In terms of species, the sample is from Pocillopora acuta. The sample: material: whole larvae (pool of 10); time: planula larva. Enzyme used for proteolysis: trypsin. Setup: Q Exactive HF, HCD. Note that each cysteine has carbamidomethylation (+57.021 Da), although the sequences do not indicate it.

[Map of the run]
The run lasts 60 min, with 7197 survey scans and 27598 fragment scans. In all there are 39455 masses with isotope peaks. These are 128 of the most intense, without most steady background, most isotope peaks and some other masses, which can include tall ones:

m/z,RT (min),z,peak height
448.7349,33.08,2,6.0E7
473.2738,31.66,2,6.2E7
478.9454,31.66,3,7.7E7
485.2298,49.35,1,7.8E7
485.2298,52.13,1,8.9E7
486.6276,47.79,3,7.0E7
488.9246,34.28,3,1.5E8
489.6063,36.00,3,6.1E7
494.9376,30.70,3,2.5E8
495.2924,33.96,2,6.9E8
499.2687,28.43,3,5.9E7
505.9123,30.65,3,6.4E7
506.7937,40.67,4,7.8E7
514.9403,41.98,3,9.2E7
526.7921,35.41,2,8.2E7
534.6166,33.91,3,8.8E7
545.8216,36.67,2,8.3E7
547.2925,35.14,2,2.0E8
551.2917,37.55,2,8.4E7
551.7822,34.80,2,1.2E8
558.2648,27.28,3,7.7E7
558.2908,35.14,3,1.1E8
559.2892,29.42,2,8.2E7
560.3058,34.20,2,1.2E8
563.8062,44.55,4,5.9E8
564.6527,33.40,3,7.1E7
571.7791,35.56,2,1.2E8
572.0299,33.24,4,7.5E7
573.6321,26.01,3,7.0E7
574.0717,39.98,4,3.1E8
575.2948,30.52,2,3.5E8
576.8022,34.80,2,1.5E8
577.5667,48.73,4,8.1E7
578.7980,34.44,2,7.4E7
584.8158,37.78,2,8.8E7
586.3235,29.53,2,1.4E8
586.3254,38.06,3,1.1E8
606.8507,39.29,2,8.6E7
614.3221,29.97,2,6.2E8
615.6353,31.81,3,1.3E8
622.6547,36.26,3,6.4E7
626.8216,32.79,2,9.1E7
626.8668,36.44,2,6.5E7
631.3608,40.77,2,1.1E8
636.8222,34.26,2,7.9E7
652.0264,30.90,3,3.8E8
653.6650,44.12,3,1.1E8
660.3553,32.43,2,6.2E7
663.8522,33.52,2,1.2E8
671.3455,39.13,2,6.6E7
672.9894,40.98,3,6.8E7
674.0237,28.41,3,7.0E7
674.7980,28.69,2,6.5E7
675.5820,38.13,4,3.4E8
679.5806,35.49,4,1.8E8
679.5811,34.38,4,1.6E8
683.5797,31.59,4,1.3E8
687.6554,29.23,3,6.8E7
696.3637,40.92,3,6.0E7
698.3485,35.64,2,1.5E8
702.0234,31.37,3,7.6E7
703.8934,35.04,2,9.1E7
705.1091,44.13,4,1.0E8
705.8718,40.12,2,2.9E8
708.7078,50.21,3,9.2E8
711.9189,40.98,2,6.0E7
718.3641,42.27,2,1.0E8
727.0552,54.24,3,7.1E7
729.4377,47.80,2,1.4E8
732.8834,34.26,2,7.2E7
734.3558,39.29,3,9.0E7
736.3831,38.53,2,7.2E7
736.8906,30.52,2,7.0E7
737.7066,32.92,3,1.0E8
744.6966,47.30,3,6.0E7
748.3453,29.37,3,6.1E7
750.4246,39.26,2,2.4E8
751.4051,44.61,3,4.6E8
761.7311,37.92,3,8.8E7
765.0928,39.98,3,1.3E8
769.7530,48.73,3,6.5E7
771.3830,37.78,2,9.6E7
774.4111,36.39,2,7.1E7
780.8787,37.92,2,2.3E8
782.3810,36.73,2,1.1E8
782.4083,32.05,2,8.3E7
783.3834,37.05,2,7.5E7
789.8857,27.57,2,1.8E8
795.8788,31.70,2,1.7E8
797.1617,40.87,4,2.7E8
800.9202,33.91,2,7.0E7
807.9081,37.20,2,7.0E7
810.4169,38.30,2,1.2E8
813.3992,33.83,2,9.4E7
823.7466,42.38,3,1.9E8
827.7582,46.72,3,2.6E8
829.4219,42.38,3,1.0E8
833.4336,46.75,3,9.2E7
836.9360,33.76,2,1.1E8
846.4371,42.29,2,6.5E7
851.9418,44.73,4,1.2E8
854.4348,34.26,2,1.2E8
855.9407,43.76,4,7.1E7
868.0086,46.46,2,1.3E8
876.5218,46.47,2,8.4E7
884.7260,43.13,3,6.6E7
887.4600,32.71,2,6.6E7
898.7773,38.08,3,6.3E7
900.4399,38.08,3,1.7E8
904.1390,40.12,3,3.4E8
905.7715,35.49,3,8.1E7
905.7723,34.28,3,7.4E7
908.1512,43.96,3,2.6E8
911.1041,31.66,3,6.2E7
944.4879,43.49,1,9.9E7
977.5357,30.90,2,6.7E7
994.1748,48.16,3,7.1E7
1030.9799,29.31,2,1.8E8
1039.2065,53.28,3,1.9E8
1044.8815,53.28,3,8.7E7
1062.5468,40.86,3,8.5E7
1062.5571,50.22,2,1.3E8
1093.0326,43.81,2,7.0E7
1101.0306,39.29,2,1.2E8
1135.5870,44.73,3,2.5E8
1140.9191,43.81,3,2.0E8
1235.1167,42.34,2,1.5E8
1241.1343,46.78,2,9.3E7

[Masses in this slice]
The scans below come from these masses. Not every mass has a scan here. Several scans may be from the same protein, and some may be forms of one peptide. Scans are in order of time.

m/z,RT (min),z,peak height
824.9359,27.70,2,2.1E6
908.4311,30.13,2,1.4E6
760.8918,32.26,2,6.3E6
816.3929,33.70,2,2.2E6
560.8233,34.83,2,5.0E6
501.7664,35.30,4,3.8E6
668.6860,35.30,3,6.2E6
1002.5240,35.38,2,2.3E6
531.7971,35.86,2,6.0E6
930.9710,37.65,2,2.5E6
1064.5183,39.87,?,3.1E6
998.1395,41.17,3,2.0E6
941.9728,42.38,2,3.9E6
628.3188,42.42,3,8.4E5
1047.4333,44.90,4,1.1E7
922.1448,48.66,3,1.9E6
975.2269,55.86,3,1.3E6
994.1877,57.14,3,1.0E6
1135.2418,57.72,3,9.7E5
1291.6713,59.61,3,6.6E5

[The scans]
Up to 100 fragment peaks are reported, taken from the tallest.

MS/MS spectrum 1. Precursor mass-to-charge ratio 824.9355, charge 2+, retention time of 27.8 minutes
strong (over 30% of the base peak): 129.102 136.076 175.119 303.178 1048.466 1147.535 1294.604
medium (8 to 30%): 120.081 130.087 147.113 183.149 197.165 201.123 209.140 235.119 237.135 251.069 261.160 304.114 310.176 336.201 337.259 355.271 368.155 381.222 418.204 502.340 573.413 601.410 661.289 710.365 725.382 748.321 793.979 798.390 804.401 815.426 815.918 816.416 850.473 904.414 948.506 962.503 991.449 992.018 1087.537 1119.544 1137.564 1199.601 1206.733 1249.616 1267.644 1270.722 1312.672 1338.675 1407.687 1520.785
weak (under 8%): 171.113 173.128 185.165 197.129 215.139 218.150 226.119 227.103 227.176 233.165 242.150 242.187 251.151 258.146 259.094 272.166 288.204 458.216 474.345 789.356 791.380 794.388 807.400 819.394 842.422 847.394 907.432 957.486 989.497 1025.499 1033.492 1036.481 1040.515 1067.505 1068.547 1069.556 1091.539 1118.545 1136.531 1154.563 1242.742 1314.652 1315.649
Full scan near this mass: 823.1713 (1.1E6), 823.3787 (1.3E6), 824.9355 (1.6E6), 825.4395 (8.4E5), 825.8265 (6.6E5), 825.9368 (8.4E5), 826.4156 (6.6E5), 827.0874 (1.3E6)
Best match: KLLFVGSGVSGGEDGAR (very strong)
Identified fragments:
mz,ion
120.081,imm(F)
175.119,y1
242.187,b2
303.178,y3
337.259,b3-H2O
355.271,b3
418.204,y4
474.345,a4
502.340,b4
573.413,a5
601.410,b5
661.289,y7
748.321,y8
816.416,prec-NH3 2+
847.394,y9
904.414,y10
991.449,y11
1048.466,y12
1147.535,y13
1294.604,y14
1407.687,y15
1520.785,y16

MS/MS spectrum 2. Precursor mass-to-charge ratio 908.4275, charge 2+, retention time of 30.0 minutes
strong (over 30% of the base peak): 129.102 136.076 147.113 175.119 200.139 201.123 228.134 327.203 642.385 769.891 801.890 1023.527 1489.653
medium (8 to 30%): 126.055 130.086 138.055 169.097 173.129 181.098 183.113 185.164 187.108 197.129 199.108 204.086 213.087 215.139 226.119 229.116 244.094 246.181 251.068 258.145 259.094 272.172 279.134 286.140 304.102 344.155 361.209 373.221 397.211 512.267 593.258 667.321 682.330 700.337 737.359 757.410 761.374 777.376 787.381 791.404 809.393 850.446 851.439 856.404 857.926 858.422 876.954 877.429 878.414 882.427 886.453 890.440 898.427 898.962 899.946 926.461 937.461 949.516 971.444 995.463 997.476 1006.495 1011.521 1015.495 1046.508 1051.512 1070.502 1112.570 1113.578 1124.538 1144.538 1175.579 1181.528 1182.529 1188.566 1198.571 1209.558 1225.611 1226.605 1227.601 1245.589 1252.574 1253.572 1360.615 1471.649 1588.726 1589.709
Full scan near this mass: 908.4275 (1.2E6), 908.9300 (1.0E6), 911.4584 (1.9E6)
Best match: NLVEDTEEEDPALDVK (very strong)
Identified fragments:
mz,ion
129.102,y1-H2O
130.086,y1-NH3
147.113,y1
200.139,a2
228.134,b2
246.181,y2
327.203,b3
361.209,y3
397.211,int. DPAL
642.385,y6
757.410,y7
886.453,y8
997.476,y9-H2O
1015.495,y9
1144.538,y10
1245.589,y11
1360.615,y12
1471.649,y13-H2O
1489.653,y13
1588.726,y14

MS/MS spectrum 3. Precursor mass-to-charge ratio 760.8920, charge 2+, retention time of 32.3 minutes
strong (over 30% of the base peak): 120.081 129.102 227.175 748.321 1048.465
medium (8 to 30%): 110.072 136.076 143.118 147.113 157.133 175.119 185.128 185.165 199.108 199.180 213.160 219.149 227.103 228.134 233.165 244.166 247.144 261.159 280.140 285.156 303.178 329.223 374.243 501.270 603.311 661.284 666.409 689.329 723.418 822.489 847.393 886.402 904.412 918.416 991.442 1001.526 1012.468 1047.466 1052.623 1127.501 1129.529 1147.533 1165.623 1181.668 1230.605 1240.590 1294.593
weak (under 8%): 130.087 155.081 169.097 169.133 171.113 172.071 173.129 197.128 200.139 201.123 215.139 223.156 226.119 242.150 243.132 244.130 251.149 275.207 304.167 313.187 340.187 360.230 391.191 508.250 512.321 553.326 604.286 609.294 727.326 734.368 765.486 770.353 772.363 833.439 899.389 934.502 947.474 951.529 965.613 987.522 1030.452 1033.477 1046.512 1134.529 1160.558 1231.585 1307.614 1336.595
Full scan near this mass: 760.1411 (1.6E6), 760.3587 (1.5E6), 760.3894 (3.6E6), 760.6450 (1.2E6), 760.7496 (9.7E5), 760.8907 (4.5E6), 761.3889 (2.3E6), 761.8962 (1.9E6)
Against scan 1, the neutral mass is about 128.09 Da lighter. Shared peaks include scan 1's y7, y8, y9, y10, y11, y12, y13 and y14. Shifted by that mass: that scan's b4 to 374.243 (b3 here).
Best match: LLFVGSGVSGGEDGAR (very strong)
Identified fragments:
mz,ion
120.081,imm(F)
175.119,y1
199.180,a2
219.149,int. FV-CO
226.119,int. VGS-H2O
227.175,b2
233.165,int. LF-CO
244.130,int. VGS
247.144,int. FV
261.159,int. LF
303.178,y3
304.167,int. FVG
360.230,int. LFV
374.243,b3
512.321,b5-H2O
661.284,y7
748.321,y8
847.393,y9
886.402,y10-H2O
904.412,y10
991.442,y11
1030.452,y12-H2O
1048.465,y12
1129.529,y13-H2O
1147.533,y13
1294.593,y14

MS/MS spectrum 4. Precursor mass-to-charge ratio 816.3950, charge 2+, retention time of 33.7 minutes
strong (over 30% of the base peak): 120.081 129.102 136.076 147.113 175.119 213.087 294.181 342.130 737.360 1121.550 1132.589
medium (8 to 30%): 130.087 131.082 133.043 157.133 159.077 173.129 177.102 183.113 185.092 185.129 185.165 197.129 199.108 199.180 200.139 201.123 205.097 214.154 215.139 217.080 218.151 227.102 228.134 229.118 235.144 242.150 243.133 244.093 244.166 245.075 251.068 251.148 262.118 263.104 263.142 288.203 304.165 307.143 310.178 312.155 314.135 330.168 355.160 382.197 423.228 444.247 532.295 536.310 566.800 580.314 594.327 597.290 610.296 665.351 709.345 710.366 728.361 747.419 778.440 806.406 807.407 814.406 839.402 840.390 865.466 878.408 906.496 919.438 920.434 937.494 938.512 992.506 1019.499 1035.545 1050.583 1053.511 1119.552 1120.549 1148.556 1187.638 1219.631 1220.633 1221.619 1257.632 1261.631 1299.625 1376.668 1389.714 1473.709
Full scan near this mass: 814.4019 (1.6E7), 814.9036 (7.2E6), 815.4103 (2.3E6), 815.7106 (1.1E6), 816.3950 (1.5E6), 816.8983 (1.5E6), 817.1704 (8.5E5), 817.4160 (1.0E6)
Best match: SAPDEPEQLELEFK (very strong)
Identified fragments:
mz,ion
120.081,imm(F)
129.102,y1-H2O
130.087,y1-NH3
131.082,a2
147.113,y1
159.077,b2
228.134,a3
294.181,y2
342.130,int. PDE
355.160,int. PEQ
423.228,y3
536.310,y4
566.800,y9 2+
597.290,int. PEQLE
665.351,y5
728.361,y12-H2O 2+
737.360,y12 2+
778.440,y6
906.496,y7
1035.545,y8
1132.589,y9
1261.631,y10
1376.668,y11
1473.709,y12

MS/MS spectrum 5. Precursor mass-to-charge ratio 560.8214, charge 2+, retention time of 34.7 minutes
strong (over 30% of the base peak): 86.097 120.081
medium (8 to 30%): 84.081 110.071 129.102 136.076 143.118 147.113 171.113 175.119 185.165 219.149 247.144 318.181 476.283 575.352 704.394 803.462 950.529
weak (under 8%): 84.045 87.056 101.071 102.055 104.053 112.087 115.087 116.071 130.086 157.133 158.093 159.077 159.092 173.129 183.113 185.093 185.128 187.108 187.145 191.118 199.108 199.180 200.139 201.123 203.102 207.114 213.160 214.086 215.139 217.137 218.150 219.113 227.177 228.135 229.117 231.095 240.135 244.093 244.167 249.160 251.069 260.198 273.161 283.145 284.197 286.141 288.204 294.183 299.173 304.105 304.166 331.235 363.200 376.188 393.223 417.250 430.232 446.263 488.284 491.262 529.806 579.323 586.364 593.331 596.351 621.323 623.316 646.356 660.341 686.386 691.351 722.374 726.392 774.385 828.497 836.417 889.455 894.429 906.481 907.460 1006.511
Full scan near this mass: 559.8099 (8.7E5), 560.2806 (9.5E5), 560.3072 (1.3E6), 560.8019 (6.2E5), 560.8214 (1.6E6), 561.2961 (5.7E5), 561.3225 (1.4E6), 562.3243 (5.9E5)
Best match: AVFVEVLTSR (very strong)
Identified fragments:
mz,ion
84.045,imm(E-H2O)
86.097,imm(L/I)
102.055,imm(E)
112.087,imm(R-NH3)
120.081,imm(F)
143.118,a2
158.093,y1-NH3
171.113,b2
175.119,y1
185.165,int. VL-CO
187.145,int. LT-CO
201.123,int. VE-CO
213.160,int. VL
215.139,int. LT
219.149,int. VF-CO
229.117,int. VE
247.144,int. VF
318.181,b3
363.200,y3
376.188,int. FVE
417.250,b4
476.283,y4
575.352,y5
686.386,y6-H2O
704.394,y6
803.462,y7
950.529,y8
Probably co-isolated: LGINEFDLAK [z=2] - y1 147.113, y2 218.150, b3 284.197, y3 331.235, y4 446.263, y5 593.331, y6 722.374, y7 836.417

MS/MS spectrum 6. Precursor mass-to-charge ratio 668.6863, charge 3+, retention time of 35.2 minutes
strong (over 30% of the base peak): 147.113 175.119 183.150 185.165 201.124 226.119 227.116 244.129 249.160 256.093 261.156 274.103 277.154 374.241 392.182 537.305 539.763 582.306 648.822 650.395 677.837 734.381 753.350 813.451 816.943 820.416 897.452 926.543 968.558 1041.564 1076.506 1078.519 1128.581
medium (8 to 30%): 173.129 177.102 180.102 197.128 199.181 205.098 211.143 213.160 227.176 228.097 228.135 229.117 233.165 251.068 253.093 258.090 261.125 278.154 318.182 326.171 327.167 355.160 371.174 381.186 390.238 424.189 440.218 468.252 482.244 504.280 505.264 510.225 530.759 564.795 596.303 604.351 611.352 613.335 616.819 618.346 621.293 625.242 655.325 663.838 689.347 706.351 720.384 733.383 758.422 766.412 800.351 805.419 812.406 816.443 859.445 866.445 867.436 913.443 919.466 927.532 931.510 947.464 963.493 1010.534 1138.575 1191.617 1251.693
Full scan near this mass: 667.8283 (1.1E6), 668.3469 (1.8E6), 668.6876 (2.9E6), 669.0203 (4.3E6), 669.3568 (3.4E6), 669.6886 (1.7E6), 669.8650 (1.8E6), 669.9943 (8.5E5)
Best match: DGTVHDKPLDIYLYLNK (very strong)
Identified fragments:
mz,ion
147.113,y1
244.129,y2-NH3
256.093,b3-H2O
261.156,y2
274.103,b3
326.171,int. PLD
355.160,b4-H2O
374.241,y3
381.186,int. HDK
390.238,int. IYL
392.182,int. DIY
440.218,int. YLY
482.244,b9 2+
504.280,int. LYLN
505.264,int. LDIY
510.225,b5
530.759,b10-H2O 2+
537.305,y4
539.763,b10 2+
596.303,b11 2+
650.395,y5
677.837,b12 2+
734.381,b13 2+
753.350,b7
813.451,y6
816.443,y13 2+
816.943,y13 2+ isotope
926.543,y7
963.493,b9
1041.564,y8
1078.519,b10
1191.617,b11
1251.693,y10

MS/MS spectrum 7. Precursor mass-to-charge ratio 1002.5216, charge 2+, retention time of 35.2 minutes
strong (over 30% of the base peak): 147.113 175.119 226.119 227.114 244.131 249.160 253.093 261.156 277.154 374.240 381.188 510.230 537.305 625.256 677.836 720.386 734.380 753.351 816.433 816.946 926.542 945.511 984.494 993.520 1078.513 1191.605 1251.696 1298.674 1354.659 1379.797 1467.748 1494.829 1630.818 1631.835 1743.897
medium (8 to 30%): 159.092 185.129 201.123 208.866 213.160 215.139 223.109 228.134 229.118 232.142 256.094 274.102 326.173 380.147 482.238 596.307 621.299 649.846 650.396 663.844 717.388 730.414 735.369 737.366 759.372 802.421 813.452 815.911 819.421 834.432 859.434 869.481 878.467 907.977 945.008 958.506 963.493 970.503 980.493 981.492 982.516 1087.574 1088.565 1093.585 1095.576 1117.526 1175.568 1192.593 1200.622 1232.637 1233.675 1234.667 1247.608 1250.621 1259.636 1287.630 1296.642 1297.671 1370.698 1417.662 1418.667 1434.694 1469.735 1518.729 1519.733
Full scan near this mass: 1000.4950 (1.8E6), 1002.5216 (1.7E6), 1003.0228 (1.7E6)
Same neutral mass as scan 6, in a different charge state and at about the same time. The peaks in common include that scan's y2, y3, y4, y5, y6, y7, y10 and y13 2+.
Best match: DGTVHDKPLDIYLYLNK (very strong)
Identified fragments:
mz,ion
147.113,y1
201.123,int. TV
228.134,int. LN
229.118,int. LD
244.131,y2-NH3
249.160,int. IY-CO
253.093,int. HD
256.094,b3-H2O
261.156,y2
274.102,b3
277.154,int. IY
326.173,int. PLD
374.240,y3
381.188,int. HDK
482.238,a5
510.230,b5
537.305,y4
596.307,b11 2+
625.256,b6
650.396,y5
677.836,b12 2+
734.380,b13 2+
753.351,b7
813.452,y6
815.911,b14 2+
816.433,y13 2+
907.977,y15-NH3 2+
926.542,y7
945.008,y16 2+
945.511,y16 2+ isotope
963.493,b9
993.520,prec-H2O 2+
1078.513,b10
1191.605,b11
1233.675,y10-H2O
1234.667,y10-NH3
1251.696,y10
1354.659,b12
1379.797,y11
1467.748,b13
1494.829,y12
1630.818,b14
1631.835,b14 isotope
1743.897,b15

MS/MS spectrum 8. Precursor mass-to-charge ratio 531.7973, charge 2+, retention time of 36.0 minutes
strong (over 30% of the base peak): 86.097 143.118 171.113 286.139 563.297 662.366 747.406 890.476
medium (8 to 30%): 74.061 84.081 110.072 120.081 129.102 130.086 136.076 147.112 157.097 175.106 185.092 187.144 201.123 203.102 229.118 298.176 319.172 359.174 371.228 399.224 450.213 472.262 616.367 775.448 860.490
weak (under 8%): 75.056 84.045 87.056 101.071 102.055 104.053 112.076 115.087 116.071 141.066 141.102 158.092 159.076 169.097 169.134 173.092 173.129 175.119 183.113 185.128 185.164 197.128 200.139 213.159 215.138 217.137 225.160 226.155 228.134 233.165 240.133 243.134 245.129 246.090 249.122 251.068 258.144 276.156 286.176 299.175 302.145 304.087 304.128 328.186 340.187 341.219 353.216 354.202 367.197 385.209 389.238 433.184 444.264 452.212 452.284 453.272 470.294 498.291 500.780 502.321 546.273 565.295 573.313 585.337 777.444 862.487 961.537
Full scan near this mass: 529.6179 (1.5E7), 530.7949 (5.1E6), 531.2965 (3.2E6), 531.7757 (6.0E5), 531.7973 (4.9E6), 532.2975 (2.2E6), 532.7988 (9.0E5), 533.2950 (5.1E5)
Best match: TTLMNLIEK (very strong)
Identified fragments:
mz,ion
74.061,a1
84.045,imm(E-H2O)
84.081,imm(K-NH3)
86.097,imm(L/I)
87.056,imm(N)
102.055,imm(E)
104.053,imm(M)
129.102,y1-H2O
130.086,y1-NH3
147.112,y1
175.106,a2
185.092,b2-H2O
203.102,b2
258.144,y2-H2O
276.156,y2
298.176,b3-H2O
341.219,int. NLI
359.174,int. LMN
371.228,y3-H2O
389.238,y3
472.262,y8-H2O 2+
502.321,y4
616.367,y5
747.406,y6
860.490,y7
961.537,y8
Probably co-isolated: GIDLVIMGSR [z=2] - b2 171.113, y1 175.119, b3 286.139, y3 319.172, b4 399.224, y4 450.213, b5 498.291, y5 563.297, y6 662.366, y7 775.448, y8 890.476

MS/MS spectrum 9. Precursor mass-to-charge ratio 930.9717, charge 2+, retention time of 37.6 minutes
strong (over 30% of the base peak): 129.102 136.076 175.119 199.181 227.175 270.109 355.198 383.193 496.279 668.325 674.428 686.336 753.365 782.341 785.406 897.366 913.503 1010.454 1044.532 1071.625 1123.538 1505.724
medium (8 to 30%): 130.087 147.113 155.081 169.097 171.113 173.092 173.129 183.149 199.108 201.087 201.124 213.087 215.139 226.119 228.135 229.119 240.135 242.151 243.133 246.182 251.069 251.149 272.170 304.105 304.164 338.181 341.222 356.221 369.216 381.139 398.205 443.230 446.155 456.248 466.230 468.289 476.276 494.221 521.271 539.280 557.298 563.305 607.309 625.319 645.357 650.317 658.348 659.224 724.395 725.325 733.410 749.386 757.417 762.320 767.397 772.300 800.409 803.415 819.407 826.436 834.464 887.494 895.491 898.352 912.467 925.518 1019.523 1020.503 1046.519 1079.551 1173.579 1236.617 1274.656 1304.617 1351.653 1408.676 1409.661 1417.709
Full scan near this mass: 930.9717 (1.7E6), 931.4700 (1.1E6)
Best match: LLEPGDIIIDGGNSEYR (very strong)
Identified fragments:
mz,ion
136.076,imm(Y)
175.119,y1
199.181,a2
227.175,b2
270.109,int. PGD
338.181,y2
356.221,b3
383.193,int. PGDI
496.279,int. PGDII
607.309,b6-H2O
625.319,b6
725.325,y6
753.365,y14 2+
782.341,y7
897.366,y8
1010.454,y9
1123.538,y10
1236.617,y11
1351.653,y12
1408.676,y13
1505.724,y14

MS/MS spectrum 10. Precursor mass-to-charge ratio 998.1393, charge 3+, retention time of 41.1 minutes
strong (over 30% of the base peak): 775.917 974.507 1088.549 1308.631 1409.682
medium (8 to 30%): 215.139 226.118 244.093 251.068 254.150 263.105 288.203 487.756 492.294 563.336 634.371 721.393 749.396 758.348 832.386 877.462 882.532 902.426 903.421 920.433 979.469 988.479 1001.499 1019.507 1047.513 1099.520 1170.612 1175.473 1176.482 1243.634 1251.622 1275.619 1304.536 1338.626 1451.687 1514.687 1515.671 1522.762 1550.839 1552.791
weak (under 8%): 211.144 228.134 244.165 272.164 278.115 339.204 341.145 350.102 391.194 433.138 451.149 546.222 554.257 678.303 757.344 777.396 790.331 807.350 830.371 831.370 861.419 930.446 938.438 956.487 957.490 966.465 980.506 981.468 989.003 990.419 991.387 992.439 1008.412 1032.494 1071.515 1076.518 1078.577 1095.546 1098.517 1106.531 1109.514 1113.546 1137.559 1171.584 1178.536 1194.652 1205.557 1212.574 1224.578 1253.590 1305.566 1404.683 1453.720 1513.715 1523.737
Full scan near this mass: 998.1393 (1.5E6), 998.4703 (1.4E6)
Best match: ASLYNEELVSM(ox)DTITGYNPQDAAGFIR picked at isotope +1 (very strong)
Identified fragments:
mz,ion
215.139,int. TI
226.118,int. PQ
244.093,int. NE
244.165,a3
254.150,b3-H2O
272.164,b3
278.115,int. YN
288.203,y2
341.145,int. PQD
350.102,int. SM(ox)D
451.149,int. SM(ox)DT
487.756,y9 2+
492.294,y4
563.336,y5
634.371,y6
678.303,b6
749.396,y7
790.331,b7-NH3
807.350,b7
861.419,y16-NH3 2+
877.462,y8
902.426,b8-H2O
903.421,b8-NH3
920.433,b8
956.487,y9-H2O
957.490,y9-NH3
974.507,y9
1001.499,b9-H2O
1019.507,b9
1071.515,y10-NH3
1088.549,y10
1106.531,b10
1251.622,y11
1253.590,b11
1308.631,y12
1409.682,y13
1451.687,y26-H2O 2+
1522.762,y14

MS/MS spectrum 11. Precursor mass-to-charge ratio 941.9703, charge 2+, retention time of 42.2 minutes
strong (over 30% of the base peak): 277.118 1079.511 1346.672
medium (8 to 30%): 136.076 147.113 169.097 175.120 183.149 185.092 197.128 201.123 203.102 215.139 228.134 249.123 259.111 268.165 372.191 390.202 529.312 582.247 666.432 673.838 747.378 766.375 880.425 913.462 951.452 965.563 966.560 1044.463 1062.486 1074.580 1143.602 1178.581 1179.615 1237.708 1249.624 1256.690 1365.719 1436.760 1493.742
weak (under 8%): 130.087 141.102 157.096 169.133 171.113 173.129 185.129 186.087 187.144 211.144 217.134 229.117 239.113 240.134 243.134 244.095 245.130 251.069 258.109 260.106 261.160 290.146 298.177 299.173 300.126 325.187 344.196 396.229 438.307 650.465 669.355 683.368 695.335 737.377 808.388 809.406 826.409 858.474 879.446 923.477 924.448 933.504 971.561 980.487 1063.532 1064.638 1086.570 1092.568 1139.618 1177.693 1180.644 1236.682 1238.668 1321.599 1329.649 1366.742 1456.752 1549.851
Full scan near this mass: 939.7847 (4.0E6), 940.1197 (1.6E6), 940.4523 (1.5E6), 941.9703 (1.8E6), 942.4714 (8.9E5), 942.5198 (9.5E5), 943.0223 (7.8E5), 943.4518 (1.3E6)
Best match: EFIFPAVQANAIYEDR (very strong)
Identified fragments:
mz,ion
136.076,imm(Y)
141.102,int. PA-CO
169.097,int. PA
171.113,int. AV
175.120,y1
185.129,int. AI
186.087,int. AN
217.134,int. FP-CO
228.134,int. VQ
245.130,int. FP
249.123,a2
259.111,b2-H2O
261.160,int. FI
268.165,int. PAV
277.118,b2
290.146,y2
299.173,int. AVQ
372.191,b3-H2O
390.202,b3
582.247,y4
673.838,y12 2+
695.335,y5
747.378,y13 2+
766.375,y6
880.425,y7
951.452,y8
1062.486,y9-NH3
1079.511,y9
1178.581,y10
1249.624,y11
1329.649,y12-NH3
1346.672,y12
1493.742,y13

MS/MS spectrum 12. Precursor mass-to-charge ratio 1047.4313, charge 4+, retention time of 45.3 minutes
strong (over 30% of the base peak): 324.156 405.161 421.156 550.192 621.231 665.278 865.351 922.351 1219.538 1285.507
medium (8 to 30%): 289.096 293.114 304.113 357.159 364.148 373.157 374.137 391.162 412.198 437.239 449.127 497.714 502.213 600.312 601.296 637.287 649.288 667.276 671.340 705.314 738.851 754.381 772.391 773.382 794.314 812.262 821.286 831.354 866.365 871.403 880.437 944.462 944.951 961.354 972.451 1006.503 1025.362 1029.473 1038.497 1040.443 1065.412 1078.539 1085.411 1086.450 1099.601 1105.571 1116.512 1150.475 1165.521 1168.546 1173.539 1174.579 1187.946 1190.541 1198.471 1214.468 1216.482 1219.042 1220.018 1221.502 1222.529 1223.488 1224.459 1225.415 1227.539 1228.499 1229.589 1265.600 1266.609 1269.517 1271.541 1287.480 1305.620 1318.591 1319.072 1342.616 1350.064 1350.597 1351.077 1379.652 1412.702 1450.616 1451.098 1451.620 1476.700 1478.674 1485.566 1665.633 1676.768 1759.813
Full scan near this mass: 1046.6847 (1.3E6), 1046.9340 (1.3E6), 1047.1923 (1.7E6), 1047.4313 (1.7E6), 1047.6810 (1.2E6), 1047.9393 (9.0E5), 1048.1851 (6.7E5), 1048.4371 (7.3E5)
Best match: not identified

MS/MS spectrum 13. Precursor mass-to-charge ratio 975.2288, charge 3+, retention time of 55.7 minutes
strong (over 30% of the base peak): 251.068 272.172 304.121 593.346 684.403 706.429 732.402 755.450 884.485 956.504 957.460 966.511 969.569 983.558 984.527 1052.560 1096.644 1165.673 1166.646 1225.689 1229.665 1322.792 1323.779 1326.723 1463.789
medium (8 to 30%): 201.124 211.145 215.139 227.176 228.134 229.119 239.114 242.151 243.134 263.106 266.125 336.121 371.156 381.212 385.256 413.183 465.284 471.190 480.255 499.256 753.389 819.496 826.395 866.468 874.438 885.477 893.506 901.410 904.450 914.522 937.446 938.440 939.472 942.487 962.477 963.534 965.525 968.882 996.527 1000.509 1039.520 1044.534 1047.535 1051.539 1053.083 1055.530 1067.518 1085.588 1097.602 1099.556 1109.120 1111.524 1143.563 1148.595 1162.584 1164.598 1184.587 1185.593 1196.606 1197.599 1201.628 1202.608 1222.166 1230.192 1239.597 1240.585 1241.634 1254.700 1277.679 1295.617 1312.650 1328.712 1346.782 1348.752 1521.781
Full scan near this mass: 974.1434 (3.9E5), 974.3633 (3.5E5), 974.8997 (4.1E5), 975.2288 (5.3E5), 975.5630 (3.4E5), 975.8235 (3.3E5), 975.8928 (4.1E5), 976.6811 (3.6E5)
Best match: LLTHQLLLTALELHTELVEAGLEIPR picked at isotope +1 (very strong)
Identified fragments:
mz,ion
227.176,b2
242.151,int. AGL
272.172,y2
385.256,y3
465.284,b4
480.255,int. LTHQ
593.346,b5
684.403,y6
706.429,b6
732.402,y13 2+
755.450,y7
819.496,b7
866.468,y8-H2O
884.485,y8
965.525,y9-H2O
966.511,y9-NH3
968.882,prec-H2O 3+
983.558,y9
1096.644,y10
1109.120,y20 2+
1165.673,y21 2+
1225.689,y11
1326.723,y12
1346.782,b12
1348.752,y24 2+
1463.789,y13

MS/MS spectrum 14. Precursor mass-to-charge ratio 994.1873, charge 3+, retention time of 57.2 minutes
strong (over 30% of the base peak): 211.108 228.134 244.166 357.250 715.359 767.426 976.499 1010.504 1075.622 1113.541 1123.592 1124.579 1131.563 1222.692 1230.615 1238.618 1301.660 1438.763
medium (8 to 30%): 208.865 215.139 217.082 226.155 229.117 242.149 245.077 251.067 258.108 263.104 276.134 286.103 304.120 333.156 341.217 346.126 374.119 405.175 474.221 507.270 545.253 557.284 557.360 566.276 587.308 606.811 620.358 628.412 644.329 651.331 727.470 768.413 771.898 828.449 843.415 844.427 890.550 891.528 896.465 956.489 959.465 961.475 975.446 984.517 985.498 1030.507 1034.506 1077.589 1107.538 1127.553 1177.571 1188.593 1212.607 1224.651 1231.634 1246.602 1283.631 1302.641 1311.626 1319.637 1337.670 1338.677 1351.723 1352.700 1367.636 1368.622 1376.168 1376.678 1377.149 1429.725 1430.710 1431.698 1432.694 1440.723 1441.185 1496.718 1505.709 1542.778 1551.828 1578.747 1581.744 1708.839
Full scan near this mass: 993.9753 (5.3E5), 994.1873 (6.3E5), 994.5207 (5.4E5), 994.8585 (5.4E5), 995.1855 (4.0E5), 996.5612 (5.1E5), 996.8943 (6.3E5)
Best match: SSEVALKEDATVAQLSEFGQYVASILPK (very strong)
Identified fragments:
mz,ion
211.108,int. EV-H2O
217.082,int. SE
226.155,y2-H2O
229.117,int. EV
242.149,int. QL
244.166,y2
245.077,int. ED
286.103,b3-H2O
333.156,int. FGQ
357.250,y3
474.221,b5
557.284,b11-H2O 2+
557.360,y5
566.276,b11 2+
587.308,b6
606.811,b12-H2O 2+
628.412,y6
651.331,b13 2+
715.359,b14 2+
727.470,y7
767.426,y14-H2O 2+
771.898,b15 2+
844.427,b8
890.550,y8
959.465,b9
1030.507,b10
1075.622,y10
1113.541,b11-H2O
1124.579,y21-H2O 2+
1127.553,b21 2+
1131.563,b11
1212.607,b23 2+
1222.692,y11
1230.615,b12
1283.631,b13-H2O
1301.660,b13
1351.723,y12
1429.725,b14
1438.763,y13
1542.778,b15
1551.828,y14

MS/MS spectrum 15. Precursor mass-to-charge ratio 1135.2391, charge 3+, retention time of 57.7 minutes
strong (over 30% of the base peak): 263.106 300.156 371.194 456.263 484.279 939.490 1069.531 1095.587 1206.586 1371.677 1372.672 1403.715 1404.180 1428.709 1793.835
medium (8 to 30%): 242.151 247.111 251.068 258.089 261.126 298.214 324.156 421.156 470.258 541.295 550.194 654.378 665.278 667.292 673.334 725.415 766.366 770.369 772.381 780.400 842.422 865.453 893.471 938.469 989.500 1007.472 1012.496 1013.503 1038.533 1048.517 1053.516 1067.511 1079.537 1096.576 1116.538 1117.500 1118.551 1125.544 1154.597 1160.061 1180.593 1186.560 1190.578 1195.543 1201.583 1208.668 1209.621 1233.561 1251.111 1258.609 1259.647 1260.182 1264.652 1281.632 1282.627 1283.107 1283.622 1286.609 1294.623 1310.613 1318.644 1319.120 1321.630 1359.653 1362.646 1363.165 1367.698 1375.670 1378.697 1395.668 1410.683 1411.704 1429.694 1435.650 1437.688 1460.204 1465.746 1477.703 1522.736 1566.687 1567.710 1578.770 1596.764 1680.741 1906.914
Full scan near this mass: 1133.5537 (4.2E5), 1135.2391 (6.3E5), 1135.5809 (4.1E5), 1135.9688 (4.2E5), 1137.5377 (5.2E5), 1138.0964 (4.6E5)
Best match: ADIALIGLAVM(ox)GQNLILNMNDHGFVVCAFNR picked at isotope +1 (moderate); else ADIALIGLAVM(ox)GQ(deam)NLILNMNDHGFVVCAFNR (very weak); else ADIALIGLAVM(ox)GQN(deam)LILNMNDHGFVVCAFNR (very weak)
A deamidated peptide is hard to tell from a heavier isotope of the unmodified one.
Identified fragments under the best match:
mz,ion
242.151,int. GLA
298.214,int. IAL
300.156,b3
371.194,b4
484.279,b5
654.378,b7
667.292,y5
766.366,y6
1012.496,y8
1013.503,y8 isotope
1067.511,y18 2+
1069.531,y9
1160.061,y20 2+
1201.583,y21-CH4SO 2+
1206.586,y10
1233.561,y21 2+
1251.111,y22-CH4SO 2+
1283.107,y22 2+
1318.644,y23 2+
1321.630,y11
1435.650,y12
1460.204,y26 2+
1566.687,y13
1680.741,y14
1793.835,y15
1906.914,y16

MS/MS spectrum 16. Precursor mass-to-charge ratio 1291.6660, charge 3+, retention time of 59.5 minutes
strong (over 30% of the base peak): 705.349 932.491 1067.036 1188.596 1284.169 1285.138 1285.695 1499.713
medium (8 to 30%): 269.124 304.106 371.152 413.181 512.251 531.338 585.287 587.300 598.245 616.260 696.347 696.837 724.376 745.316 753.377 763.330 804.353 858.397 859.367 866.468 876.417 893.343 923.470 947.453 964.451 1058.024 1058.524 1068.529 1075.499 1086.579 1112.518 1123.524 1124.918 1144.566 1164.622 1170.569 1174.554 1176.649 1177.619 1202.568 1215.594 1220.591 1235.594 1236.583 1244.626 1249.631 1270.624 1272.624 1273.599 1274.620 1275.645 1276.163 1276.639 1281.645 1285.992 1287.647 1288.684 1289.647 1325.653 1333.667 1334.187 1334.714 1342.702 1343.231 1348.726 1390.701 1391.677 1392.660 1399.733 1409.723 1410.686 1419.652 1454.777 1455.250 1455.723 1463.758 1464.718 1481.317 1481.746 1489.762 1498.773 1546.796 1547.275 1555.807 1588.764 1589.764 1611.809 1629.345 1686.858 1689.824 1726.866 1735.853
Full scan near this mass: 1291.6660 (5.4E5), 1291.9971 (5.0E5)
Best match: AGSAVDDFIAQLVPLLEPGDIIIDGGNSEYRDSIRR picked at isotope +1 (strong)
Identified fragments:
mz,ion
269.124,b4-H2O
531.338,y4
598.245,b7-H2O
616.260,b7
696.347,y12-H2O 2+
696.837,y12-NH3 2+
705.349,y12 2+
745.316,b8-H2O
763.330,b8
858.397,b9-H2O
876.417,b9
923.470,y16-H2O 2+
932.491,y16 2+
947.453,b10
1058.024,y19-H2O 2+
1058.524,y19-NH3 2+
1067.036,y19 2+
1075.499,b11
1170.569,b12-H2O
1188.596,b12
1244.626,y22 2+
1270.624,b13-NH3
1284.169,y23-H2O 2+
1287.647,b13
1334.187,y24-NH3 2+
1342.702,y24 2+
1391.677,y12-H2O
1392.660,y12-NH3
1454.777,y26-NH3 2+
1489.762,y27-H2O 2+
1498.773,y27 2+
1546.796,y28-NH3 2+

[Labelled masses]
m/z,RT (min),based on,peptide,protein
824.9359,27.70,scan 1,KLLFVGSGVSGGEDGAR,"6-phosphogluconate dehydrogenase, decarboxylating (A0AAU9VSZ5)"
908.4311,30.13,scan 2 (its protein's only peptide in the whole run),NLVEDTEEEDPALDVK,Cleavage and polyadenylation specificity factor subunit 2 (A0AAU9W4J9) (rests on one peptide)
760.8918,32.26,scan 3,LLFVGSGVSGGEDGAR,"6-phosphogluconate dehydrogenase, decarboxylating (A0AAU9VSZ5)"
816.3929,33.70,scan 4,SAPDEPEQLELEFK,Argininosuccinate synthase (A0AAU9VL00)
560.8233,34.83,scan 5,AVFVEVLTSR,Annexin (A0AAU9WXR4)
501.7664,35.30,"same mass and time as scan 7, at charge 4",DGTVHDKPLDIYLYLNK,Argininosuccinate synthase (A0AAU9VL00)
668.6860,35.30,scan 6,DGTVHDKPLDIYLYLNK,Argininosuccinate synthase (A0AAU9VL00)
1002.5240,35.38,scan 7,DGTVHDKPLDIYLYLNK,Argininosuccinate synthase (A0AAU9VL00)
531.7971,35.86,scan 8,TTLMNLIEK,Annexin (A0AAU9WXR4)
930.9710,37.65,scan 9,LLEPGDIIIDGGNSEYR,"6-phosphogluconate dehydrogenase, decarboxylating (A0AAU9VSZ5)"
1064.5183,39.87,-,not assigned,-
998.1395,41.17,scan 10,ASLYNEELVSM(ox)DTITGYNPQDAAGFIR picked at isotope +1,Argininosuccinate synthase (A0AAU9VL00)
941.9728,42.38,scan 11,EFIFPAVQANAIYEDR,Argininosuccinate synthase (A0AAU9VL00)
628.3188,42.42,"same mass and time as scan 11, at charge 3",EFIFPAVQANAIYEDR,Argininosuccinate synthase (A0AAU9VL00)
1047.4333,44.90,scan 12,not assigned,-
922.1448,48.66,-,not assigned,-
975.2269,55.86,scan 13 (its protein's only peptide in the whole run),LLTHQLLLTALELHTELVEAGLEIPR picked at isotope +1,Uncharacterized protein (A0A3M6TNY5) (rests on one peptide)
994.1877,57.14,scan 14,SSEVALKEDATVAQLSEFGQYVASILPK,"NADH dehydrogenase [ubiquinone] iron-sulfur protein 3, mitochondrial (A0AAU9W4R9)"
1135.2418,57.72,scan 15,ADIALIGLAVM(ox)GQNLILNMNDHGFVVCAFNR picked at isotope +1 (uncertain),"6-phosphogluconate dehydrogenase, decarboxylating (A0AAU9VSZ5)"
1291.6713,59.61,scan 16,AGSAVDDFIAQLVPLLEPGDIIIDGGNSEYRDSIRR picked at isotope +1,"6-phosphogluconate dehydrogenase, decarboxylating (A0AAU9VSZ5)"

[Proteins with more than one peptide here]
- Scans 1, 3, 9, 15 and 16: 5 peptides of 6-phosphogluconate dehydrogenase, decarboxylating (PMEA_00016670, A0AAU9VSZ5, Pocillopora meandrina). These scans cover residues 22-52, 95-130 and 138-154 of its 590 residues.
- Scans 4, 6, 7, 10 and 11: 4 peptides of Argininosuccinate synthase (PMEA_00010796, A0AAU9VL00, Pocillopora meandrina). These scans cover residues 72-87, 216-229, 241-257 and 368-394 of its 418 residues.
- Scans 5 and 8: 2 peptides of Annexin (PMEA_00013081, A0AAU9WXR4, Pocillopora meandrina). These scans cover residues 1261-1269 and 1302-1311 of its 1426 residues.